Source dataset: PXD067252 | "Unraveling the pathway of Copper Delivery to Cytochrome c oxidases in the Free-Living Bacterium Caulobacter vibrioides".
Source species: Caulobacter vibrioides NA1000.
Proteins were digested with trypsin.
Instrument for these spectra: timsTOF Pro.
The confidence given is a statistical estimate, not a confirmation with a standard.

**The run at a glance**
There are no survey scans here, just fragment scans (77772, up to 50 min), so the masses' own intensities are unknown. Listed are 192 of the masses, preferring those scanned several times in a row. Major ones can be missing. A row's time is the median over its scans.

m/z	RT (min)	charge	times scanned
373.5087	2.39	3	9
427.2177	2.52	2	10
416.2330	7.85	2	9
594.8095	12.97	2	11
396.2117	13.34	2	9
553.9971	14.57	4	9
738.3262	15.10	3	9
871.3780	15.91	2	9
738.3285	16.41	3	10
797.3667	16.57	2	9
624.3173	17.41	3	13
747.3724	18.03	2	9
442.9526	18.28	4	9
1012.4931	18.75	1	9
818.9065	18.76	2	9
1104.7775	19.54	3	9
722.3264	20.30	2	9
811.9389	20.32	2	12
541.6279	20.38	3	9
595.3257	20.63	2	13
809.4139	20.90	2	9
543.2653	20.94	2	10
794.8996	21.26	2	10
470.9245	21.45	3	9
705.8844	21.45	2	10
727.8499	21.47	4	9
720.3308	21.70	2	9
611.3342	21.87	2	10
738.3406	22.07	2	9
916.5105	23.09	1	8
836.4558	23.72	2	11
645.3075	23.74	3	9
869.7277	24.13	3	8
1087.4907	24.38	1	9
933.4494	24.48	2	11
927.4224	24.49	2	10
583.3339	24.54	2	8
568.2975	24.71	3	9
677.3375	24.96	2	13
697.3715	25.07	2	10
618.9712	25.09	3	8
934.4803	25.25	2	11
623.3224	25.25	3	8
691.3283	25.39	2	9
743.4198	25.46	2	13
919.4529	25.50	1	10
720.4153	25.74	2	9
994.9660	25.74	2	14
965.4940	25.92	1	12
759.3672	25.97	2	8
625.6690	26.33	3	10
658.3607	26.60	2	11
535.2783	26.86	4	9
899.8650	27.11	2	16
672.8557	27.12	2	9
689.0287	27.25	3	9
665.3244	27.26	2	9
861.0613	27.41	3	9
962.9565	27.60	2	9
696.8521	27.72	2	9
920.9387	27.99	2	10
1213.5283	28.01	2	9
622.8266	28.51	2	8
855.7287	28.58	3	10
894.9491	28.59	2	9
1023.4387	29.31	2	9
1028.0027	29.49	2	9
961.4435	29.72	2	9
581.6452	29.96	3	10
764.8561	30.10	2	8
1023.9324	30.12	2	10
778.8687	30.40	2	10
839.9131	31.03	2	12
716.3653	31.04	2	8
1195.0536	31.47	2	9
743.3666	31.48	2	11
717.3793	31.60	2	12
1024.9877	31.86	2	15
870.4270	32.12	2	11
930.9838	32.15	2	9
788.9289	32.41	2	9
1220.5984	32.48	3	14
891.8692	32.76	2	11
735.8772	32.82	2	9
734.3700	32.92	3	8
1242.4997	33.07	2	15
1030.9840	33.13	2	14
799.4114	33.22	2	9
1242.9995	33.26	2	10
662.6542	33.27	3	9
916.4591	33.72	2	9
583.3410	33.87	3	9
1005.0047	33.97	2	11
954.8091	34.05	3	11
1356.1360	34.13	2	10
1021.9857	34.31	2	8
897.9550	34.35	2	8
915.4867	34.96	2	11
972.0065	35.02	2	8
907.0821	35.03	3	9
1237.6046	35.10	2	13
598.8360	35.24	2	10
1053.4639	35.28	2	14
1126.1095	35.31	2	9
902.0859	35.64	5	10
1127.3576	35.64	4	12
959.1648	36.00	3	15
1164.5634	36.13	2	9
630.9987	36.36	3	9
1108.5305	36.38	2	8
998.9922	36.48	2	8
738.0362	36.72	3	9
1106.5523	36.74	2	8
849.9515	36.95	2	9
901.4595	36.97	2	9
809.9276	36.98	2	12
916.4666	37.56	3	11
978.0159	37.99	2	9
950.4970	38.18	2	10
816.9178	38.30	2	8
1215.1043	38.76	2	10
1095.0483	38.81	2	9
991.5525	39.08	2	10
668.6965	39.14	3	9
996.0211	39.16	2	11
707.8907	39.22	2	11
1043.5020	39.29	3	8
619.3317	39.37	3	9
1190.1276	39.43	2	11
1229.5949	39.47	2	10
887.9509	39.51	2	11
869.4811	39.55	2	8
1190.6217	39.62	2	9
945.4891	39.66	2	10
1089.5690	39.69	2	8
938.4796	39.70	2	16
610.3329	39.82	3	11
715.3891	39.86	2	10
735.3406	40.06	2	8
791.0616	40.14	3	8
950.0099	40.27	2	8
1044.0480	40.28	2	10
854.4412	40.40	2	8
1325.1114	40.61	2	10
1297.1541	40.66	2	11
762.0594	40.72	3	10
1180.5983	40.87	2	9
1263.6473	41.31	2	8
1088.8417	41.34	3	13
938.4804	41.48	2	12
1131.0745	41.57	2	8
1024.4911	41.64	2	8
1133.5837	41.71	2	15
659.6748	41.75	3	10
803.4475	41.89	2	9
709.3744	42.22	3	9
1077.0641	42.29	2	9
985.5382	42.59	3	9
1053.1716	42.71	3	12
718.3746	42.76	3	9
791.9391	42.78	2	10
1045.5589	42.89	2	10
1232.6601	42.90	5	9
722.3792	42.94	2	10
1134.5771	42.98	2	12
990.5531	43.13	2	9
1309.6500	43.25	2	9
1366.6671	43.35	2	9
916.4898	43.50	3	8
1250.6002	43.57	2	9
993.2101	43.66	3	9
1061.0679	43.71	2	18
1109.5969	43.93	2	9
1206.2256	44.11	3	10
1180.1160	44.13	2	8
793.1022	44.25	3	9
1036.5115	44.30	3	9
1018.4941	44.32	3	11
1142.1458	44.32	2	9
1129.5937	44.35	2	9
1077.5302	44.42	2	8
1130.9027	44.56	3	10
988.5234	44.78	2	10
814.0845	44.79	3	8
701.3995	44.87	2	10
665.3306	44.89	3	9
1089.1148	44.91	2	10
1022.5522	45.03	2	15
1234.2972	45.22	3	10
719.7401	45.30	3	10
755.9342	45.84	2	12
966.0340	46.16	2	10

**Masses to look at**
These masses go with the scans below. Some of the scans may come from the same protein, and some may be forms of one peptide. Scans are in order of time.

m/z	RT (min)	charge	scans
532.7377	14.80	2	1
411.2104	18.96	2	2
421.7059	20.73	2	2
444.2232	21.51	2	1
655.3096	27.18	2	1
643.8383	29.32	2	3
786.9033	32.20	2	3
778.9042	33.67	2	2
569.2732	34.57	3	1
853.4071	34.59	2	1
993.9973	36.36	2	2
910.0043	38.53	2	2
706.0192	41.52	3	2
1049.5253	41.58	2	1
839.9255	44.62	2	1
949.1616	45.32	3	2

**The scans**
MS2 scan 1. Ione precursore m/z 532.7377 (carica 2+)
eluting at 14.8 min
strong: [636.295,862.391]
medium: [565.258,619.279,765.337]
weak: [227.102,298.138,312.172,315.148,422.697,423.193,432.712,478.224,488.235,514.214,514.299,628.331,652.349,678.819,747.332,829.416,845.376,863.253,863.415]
Peak annotations:
m/z 478.224: y4+
m/z 565.258: y5+
m/z 636.295: y6+
m/z 765.337: y7+
m/z 862.391: y8+
m/z 747.332: y7-H2O+
m/z 422.697: y8-H2O++
m/z 227.102: PE internal
m/z 298.138: PEA internal
m/z 514.214: PEASE internal
Best match: AMPEASESSR [99%]

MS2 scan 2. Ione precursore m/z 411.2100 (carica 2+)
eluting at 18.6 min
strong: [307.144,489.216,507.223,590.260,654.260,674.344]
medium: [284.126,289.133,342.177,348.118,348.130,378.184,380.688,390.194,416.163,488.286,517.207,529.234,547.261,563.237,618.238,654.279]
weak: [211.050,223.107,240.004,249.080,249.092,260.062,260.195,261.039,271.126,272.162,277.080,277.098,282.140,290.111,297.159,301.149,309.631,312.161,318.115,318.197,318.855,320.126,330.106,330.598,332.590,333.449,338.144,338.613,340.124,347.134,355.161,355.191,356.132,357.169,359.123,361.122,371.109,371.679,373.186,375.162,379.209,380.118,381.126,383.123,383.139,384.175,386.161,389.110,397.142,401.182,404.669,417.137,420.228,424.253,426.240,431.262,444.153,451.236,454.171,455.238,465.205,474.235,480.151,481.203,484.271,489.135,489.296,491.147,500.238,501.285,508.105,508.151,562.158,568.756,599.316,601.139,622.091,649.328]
Peak annotations:
m/z 260.195: y2+
m/z 431.262: y4+
m/z 488.286: y5+
m/z 674.344: y7+
m/z 599.316: y6-H2O+
Best match: FGEGGNLK [90%]

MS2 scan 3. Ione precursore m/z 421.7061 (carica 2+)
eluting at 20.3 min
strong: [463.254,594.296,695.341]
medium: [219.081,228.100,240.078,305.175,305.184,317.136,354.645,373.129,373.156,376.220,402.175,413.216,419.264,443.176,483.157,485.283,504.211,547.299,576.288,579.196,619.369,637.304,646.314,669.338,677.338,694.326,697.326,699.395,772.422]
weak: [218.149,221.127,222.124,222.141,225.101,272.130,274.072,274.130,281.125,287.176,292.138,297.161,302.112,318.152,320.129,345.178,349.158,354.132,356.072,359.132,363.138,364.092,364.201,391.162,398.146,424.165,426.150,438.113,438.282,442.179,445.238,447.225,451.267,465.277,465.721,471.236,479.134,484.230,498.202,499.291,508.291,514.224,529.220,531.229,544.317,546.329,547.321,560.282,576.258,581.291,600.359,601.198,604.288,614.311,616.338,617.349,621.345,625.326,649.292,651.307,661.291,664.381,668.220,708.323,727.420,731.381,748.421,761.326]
Peak annotations:
m/z 218.149: y2+
m/z 305.184: y3+
m/z 376.220: y4+
m/z 463.254: y5+
m/z 594.296: y6+
m/z 695.341: y7+
m/z 287.176: y3-H2O+
m/z 445.238: y5-H2O+
m/z 576.288: y6-H2O+
m/z 677.338: y7-H2O+
m/z 221.127: a2+
m/z 320.129: TMS internal
Best match: FTMSASAK [99%]

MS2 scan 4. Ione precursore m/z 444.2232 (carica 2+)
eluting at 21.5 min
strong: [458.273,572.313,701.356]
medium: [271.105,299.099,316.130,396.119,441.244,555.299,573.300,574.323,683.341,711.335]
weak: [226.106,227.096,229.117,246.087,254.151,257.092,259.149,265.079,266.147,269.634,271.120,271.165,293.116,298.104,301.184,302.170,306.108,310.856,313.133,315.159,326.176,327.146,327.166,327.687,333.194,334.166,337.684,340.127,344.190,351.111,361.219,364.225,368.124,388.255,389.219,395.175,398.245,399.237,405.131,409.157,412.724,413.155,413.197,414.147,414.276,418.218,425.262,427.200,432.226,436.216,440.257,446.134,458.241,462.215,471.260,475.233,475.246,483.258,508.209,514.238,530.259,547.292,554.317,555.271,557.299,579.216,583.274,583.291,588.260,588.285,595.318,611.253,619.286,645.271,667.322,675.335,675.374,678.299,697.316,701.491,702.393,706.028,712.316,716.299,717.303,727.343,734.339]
Peak annotations:
m/z 361.219: y3+
m/z 458.273: y4+
m/z 572.313: y5+
m/z 701.356: y6+
m/z 316.130: b2+
m/z 344.190: y3-NH3+
m/z 440.257: y4-H2O+
m/z 441.244: y4-NH3+
m/z 683.341: y6-H2O+
Best match: WENPSVR [99%]

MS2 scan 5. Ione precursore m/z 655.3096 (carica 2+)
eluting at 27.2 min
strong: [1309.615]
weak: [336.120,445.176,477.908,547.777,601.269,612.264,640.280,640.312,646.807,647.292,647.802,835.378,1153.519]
Peak annotations:
m/z 1153.519: y10+
m/z 601.269: b5+
m/z 835.378: b7+
m/z 646.807: p-NH3++
m/z 1309.615: p+
Best match: RPMSEFSGGWR [90%]

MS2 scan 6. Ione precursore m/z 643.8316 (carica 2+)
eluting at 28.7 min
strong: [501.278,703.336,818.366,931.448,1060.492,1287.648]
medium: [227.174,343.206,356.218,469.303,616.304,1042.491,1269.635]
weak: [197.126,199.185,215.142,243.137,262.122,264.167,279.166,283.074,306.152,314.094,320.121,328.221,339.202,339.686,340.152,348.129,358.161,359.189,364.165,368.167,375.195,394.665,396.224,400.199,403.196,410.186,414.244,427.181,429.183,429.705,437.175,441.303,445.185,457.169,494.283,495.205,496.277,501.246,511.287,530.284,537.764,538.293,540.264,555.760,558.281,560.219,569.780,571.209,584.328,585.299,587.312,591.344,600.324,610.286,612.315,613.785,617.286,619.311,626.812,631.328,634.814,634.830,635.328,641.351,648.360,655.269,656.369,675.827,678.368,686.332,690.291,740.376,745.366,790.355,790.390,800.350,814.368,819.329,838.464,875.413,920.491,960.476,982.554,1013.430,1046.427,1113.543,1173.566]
Peak annotations:
m/z 343.206: y3+
m/z 414.244: y4+
m/z 501.278: y5+
m/z 616.304: y6+
m/z 703.336: y7+
m/z 818.366: y8+
m/z 931.448: y9+
m/z 1060.492: y10+
m/z 1173.566: y11+
m/z 227.174: b2+
m/z 356.218: b3+
m/z 469.303: b4+
m/z 584.328: b5+
m/z 800.350: y8-H2O+
m/z 1042.491: y10-H2O+
m/z 328.221: a3+
m/z 634.830: p-H2O++
m/z 635.328: p-NH3++
m/z 340.152: EID-H2O internal
m/z 358.161: EID internal
Best match: LIEIDSDSAPAR [99%]

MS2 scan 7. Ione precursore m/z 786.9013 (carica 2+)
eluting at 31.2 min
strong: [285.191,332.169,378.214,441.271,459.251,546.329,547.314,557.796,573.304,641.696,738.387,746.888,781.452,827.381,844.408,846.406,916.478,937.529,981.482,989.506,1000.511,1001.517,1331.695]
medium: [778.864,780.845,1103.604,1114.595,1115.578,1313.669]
Peak annotations:
m/z 459.251: y3+
m/z 844.408: y7+
m/z 1000.511: y9+
m/z 332.169: b3+
m/z 573.304: b6+
m/z 827.381: y7-NH3+
Best match: M[Oxidation]IAGALGVQAGEFHR [90%]

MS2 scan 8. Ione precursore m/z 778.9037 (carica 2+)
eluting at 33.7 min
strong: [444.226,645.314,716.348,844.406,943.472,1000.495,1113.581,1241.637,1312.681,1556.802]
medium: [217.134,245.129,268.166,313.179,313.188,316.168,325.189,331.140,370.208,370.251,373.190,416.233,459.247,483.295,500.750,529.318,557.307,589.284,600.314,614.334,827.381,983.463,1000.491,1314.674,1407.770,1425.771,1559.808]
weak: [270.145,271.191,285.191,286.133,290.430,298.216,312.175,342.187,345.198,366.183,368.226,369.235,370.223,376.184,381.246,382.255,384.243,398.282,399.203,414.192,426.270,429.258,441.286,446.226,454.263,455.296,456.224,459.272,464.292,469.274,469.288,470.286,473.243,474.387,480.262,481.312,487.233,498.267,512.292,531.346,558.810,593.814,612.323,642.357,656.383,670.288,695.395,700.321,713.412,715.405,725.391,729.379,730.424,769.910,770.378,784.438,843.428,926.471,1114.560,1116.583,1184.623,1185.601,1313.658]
Compared with scan 7, the neutral mass is about 16.00 Da lighter. Shared peaks include scan 7's y3+, y7+ and y9+. Moved by the same mass: scan 7's b3+ to 316.168, b6+ to 557.307.
Peak annotations:
m/z 312.175: y2+
m/z 459.247: y3+
m/z 645.314: y5+
m/z 716.348: y6+
m/z 844.406: y7+
m/z 943.472: y8+
m/z 1000.495: y9+
m/z 500.750: y9++
m/z 1113.581: y10+
m/z 1184.623: y11+
m/z 1241.637: y12+
m/z 1312.681: y13+
m/z 1425.771: y14+
m/z 245.129: b2+
m/z 316.168: b3+
m/z 373.190: b4+
m/z 444.226: b5+
m/z 557.307: b6+
m/z 614.334: b7+
m/z 713.412: b8+
m/z 827.381: y7-NH3+
m/z 414.192: y7-NH3++
m/z 983.463: y9-NH3+
m/z 612.323: y12-H2O++
m/z 1407.770: y14-H2O+
m/z 695.395: b8-H2O+
m/z 217.134: a2+
m/z 345.198: a4+
m/z 416.233: a5+
m/z 529.318: a6+
m/z 769.910: p-H2O++
m/z 770.378: p-NH3++
m/z 1556.802: p+
m/z 313.188: IAGA internal
Best match: MIAGALGVQAGEFHR [99%]

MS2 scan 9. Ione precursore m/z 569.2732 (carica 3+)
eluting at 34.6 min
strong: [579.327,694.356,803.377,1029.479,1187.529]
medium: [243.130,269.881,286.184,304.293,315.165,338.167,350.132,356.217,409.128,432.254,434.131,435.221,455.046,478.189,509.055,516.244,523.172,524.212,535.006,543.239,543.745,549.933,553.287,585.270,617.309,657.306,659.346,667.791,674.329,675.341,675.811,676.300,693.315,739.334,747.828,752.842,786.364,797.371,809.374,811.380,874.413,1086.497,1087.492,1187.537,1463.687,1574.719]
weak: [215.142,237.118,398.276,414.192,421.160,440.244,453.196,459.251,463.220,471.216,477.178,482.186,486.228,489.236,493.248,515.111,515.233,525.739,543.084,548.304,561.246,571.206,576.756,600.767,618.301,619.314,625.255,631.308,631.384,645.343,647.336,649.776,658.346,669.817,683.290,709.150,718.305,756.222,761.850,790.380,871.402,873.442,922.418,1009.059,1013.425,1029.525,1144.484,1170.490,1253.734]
Peak annotations:
m/z 432.254: y3+
m/z 579.327: y4+
m/z 694.356: y5+
m/z 809.374: y6+
m/z 1029.479: y8+
m/z 515.233: y8++
m/z 1086.497: y9+
m/z 543.745: y9++
m/z 1187.529: y10+
m/z 675.811: y11++
m/z 1463.687: y12+
m/z 243.130: b2+
m/z 356.217: b3+
m/z 286.184: y2-NH3+
m/z 1170.490: y10-NH3+
m/z 585.270: y10-H2O++
m/z 1574.719: y13-H2O+
m/z 659.346: b6-H2O+
m/z 215.142: a2+
m/z 435.221: LYTG internal
Best match: LELYTGGYDDFEKR [99%]

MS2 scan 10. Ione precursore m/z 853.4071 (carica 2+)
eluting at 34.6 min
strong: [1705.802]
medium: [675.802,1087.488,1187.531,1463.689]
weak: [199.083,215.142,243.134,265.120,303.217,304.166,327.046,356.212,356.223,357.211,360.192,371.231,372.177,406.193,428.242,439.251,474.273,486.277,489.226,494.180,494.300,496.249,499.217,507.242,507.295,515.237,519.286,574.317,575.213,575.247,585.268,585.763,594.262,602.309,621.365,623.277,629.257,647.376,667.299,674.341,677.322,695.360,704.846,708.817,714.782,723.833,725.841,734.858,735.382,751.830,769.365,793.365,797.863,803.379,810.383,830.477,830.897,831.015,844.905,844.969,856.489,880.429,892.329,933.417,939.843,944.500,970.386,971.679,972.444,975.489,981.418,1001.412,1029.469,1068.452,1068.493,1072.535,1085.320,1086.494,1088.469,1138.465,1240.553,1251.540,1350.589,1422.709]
The same neutral mass as scan 9, in a different charge state and at about the same time. Shared peaks include that scan's b2+, b3+, y8+, y8++, y9+, y10+, y11++ and y12+.
Peak annotations:
m/z 303.217: y2+
m/z 972.444: y7+
m/z 1029.469: y8+
m/z 515.237: y8++
m/z 1086.494: y9+
m/z 1187.531: y10+
m/z 594.262: y10++
m/z 1350.589: y11+
m/z 675.802: y11++
m/z 1463.689: y12+
m/z 243.134: b2+
m/z 356.223: b3+
m/z 519.286: b4+
m/z 677.322: y5-NH3+
m/z 1068.493: y9-H2O+
m/z 585.268: y10-H2O++
m/z 585.763: y10-NH3++
m/z 667.299: y11-NH3++
m/z 723.833: y12-NH3++
m/z 602.309: b5-H2O+
m/z 215.142: a2+
m/z 844.905: p-NH3++
m/z 1705.802: p+
Best match: LELYTGGYDDFEKR [99%]

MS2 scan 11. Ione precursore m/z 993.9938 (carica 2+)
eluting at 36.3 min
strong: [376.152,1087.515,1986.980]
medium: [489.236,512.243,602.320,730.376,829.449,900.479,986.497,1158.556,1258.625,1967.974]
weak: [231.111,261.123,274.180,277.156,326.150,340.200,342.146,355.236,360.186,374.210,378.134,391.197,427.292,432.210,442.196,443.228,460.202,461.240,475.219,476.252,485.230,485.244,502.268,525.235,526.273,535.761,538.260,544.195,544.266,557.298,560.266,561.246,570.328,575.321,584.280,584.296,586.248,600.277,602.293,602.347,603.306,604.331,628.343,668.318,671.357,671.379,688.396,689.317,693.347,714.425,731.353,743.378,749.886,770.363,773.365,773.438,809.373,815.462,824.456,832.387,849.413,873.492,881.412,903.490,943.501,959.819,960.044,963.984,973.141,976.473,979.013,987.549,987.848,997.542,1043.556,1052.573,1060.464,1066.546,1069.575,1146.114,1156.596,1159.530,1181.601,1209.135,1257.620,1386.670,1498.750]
Peak annotations:
m/z 731.353: y6+
m/z 832.387: y7+
m/z 1087.515: y10+
m/z 544.266: y10++
m/z 1158.556: y11+
m/z 1257.620: y12+
m/z 693.347: y13++
m/z 1498.750: y14+
m/z 749.886: y14++
m/z 376.152: b3+
m/z 489.236: b4+
m/z 602.320: b5+
m/z 730.376: b6+
m/z 829.449: b7+
m/z 900.479: b8+
m/z 997.542: b9+
m/z 485.244: y4-H2O+
m/z 600.277: y5-NH3+
m/z 1066.546: b10-H2O+
m/z 461.240: a4+
m/z 261.123: PY internal
m/z 277.156: YL internal
m/z 355.236: LIQ internal
m/z 374.210: PYL internal
m/z 714.425: PYLIQV internal
Best match: DPYLIQVAPSATNNNDVR [99%]

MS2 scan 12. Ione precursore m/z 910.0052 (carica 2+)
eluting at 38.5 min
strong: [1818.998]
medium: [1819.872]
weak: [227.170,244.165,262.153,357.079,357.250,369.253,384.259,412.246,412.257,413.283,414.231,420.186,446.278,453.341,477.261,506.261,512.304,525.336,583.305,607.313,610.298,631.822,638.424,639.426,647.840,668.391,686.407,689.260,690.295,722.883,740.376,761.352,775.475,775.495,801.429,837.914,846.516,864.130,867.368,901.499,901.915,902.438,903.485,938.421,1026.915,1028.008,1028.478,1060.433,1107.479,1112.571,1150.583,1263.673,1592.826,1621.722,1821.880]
Peak annotations:
m/z 244.165: y2+
m/z 357.250: y3+
m/z 686.407: y6+
m/z 801.429: y7+
m/z 647.840: y12++
m/z 740.376: y14++
m/z 1592.826: y15+
m/z 525.336: b5+
m/z 638.424: b6+
m/z 775.475: b7+
m/z 846.516: b8+
m/z 631.822: b12++
m/z 668.391: y6-H2O+
m/z 722.883: b14-H2O++
m/z 901.499: p-NH3++
m/z 1818.998: p+
Best match: LILGQLHAGDDEISLPK [90%]

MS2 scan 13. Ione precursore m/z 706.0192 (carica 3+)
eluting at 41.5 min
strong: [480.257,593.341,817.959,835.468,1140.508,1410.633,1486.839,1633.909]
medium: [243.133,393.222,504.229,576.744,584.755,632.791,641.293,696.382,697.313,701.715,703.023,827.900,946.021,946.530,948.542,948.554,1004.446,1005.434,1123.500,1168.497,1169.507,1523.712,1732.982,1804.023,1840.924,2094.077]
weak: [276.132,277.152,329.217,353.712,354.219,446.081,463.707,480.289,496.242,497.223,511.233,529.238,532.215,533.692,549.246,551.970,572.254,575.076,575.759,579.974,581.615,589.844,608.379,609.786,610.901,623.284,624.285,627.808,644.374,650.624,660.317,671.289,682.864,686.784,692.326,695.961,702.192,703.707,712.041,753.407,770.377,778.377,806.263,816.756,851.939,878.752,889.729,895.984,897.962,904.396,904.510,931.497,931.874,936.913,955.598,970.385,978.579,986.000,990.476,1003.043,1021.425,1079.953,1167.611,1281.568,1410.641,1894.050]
Peak annotations:
m/z 393.222: y3+
m/z 480.257: y4+
m/z 593.341: y5+
m/z 353.712: y6++
m/z 835.468: y7+
m/z 948.554: y8+
m/z 1840.924: y15+
m/z 276.132: b2+
m/z 504.229: b4+
m/z 660.317: b5+
m/z 904.396: b7+
m/z 1005.434: b8+
m/z 1168.497: b9+
m/z 584.755: b9++
m/z 1281.568: b10+
m/z 641.293: b10++
m/z 1410.633: b11+
m/z 1523.712: b12+
m/z 575.759: b9-H2O++
m/z 632.791: b10-NH3++
m/z 697.313: b11-NH3++
m/z 1140.508: a9+
m/z 243.133: LE internal
m/z 277.152: YL internal
Best match: FQNNRDETYLEIISFAR [99%]

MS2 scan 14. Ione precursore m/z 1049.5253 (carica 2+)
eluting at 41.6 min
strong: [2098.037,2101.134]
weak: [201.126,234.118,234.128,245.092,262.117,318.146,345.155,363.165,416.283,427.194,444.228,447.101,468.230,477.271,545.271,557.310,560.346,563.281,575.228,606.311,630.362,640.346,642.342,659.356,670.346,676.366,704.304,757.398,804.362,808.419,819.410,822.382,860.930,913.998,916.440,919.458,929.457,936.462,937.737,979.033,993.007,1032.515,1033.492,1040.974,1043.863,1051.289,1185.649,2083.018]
Peak annotations:
m/z 477.271: y4+
m/z 606.311: y5+
m/z 822.382: y7+
m/z 262.117: b2+
m/z 363.165: b3+
m/z 563.281: b5+
m/z 676.366: b6+
m/z 936.462: b8+
m/z 704.304: y6-NH3+
m/z 804.362: y7-H2O+
m/z 245.092: b2-NH3+
m/z 345.155: b3-H2O+
m/z 444.228: b4-H2O+
m/z 545.271: b5-H2O+
m/z 1032.515: b9-NH3+
m/z 234.128: a2+
m/z 2098.037: p+
Best match: NFTVTLEMINLTDEKDSK [90%]

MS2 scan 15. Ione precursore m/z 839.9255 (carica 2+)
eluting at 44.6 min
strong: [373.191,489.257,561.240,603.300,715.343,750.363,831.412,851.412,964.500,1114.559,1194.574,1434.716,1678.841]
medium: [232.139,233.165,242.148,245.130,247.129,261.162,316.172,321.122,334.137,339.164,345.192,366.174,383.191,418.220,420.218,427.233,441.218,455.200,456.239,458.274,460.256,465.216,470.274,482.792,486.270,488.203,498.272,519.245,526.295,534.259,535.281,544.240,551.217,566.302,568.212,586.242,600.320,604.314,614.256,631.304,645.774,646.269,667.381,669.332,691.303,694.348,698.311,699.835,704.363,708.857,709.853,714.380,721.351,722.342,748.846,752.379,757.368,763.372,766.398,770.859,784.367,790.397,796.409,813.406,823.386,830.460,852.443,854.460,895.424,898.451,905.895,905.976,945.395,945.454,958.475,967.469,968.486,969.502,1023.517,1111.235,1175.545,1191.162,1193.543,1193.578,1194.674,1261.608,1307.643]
Peak annotations:
m/z 232.139: y2+
m/z 418.220: y3+
m/z 489.257: y4+
m/z 603.300: y5+
m/z 750.363: y6+
m/z 851.412: y7+
m/z 964.500: y8+
m/z 1193.578: y10+
m/z 1434.716: y12+
m/z 245.130: b2+
m/z 373.191: b3+
m/z 486.270: b4+
m/z 600.320: b5+
m/z 715.343: b6+
m/z 1261.608: b11+
m/z 1175.545: y10-H2O+
m/z 708.857: y12-H2O++
m/z 698.311: b6-NH3+
m/z 345.192: a3+
m/z 831.412: p-NH3++
m/z 1678.841: p+
m/z 242.148: LQ internal
Best match: MLQINDLTFNAWGR [99%]

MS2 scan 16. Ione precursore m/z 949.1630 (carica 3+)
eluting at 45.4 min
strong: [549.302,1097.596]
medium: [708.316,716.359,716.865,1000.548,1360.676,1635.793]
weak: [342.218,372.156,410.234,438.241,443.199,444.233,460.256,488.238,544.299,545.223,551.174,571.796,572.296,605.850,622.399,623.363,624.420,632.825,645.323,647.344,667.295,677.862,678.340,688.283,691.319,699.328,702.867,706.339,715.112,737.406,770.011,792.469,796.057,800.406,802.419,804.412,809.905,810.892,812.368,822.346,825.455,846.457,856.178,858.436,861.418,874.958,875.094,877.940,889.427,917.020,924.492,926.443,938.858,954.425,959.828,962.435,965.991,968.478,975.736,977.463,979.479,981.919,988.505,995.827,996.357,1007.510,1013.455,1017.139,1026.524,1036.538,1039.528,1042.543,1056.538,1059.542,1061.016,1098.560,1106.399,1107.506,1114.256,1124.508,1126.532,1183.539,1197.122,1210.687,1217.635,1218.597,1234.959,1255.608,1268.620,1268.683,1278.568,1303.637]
Peak annotations:
m/z 846.457: y8+
m/z 1000.548: y10+
m/z 1097.596: y11+
m/z 549.302: y11++
m/z 1210.687: y12+
m/z 605.850: y12++
m/z 623.363: b7+
m/z 825.455: b9+
m/z 1360.676: b14+
m/z 1635.793: b17+
m/z 877.940: y18-H2O++
m/z 438.241: b5-NH3+
m/z 1056.538: b11-NH3+
Best match: VLAGNPATTFTSEAAFGLPPGVTVADVSR [90%]

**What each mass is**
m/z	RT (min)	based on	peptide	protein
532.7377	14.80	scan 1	AMPEASESSR	ABC transporter ATP-binding protein (A0A0H3C913)
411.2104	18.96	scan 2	FGEGGNLK	TonB-dependent receptor (A0A0H3C3S0)
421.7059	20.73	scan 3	FTMSASAK	TonB-dependent receptor (A0A0H3C3S0)
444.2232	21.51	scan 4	WENPSVR	TonB-dependent receptor (A0A0H3C3S0)
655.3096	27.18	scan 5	RPMSEFSGGWR	ABC transporter ATP-binding protein (A0A0H3C913)
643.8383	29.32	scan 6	LIEIDSDSAPAR	ABC transporter ATP-binding protein (A0A0H3C913)
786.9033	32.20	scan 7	M[Oxidation]IAGALGVQAGEFHR	ABC transporter ATP-binding protein (A0A0H3C913)
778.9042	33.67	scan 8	MIAGALGVQAGEFHR	ABC transporter ATP-binding protein (A0A0H3C913)
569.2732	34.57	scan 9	LELYTGGYDDFEKR	ABC transporter ATP-binding protein (A0A0H3C913)
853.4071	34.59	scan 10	LELYTGGYDDFEKR	ABC transporter ATP-binding protein (A0A0H3C913)
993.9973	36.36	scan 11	DPYLIQVAPSATNNNDVR	TonB-dependent receptor (A0A0H3C3S0)
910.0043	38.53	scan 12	LILGQLHAGDDEISLPK	ABC transporter ATP-binding protein (A0A0H3C913)
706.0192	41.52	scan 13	FQNNRDETYLEIISFAR	TonB-dependent receptor (A0A0H3C3S0)
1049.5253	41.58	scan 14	NFTVTLEMINLTDEKDSK	TonB-dependent receptor (A0A0H3C3S0)
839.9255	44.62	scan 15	MLQINDLTFNAWGR	ABC transporter ATP-binding protein (A0A0H3C913)
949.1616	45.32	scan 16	VLAGNPATTFTSEAAFGLPPGVTVADVSR	TonB-dependent receptor (A0A0H3C3S0)

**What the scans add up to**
- Scans 1, 5, 6, 7, 8, 9, 10, 12 and 15: 7 peptides of ABC transporter ATP-binding protein (CCNA_01769, A0A0H3C913). These scans cover residues 1-14, 46-62, 113-124, 141-151, 220-233, 355-369 and 399-408 of its 621 residues.
- Scans 2, 3, 4, 11, 13, 14 and 16: 7 peptides of TonB-dependent receptor (CCNA_00451, A0A0H3C3S0). These scans cover residues 191-198, 250-256, 357-373, 428-435, 552-580, 934-951 and 969-986 of its 1013 residues.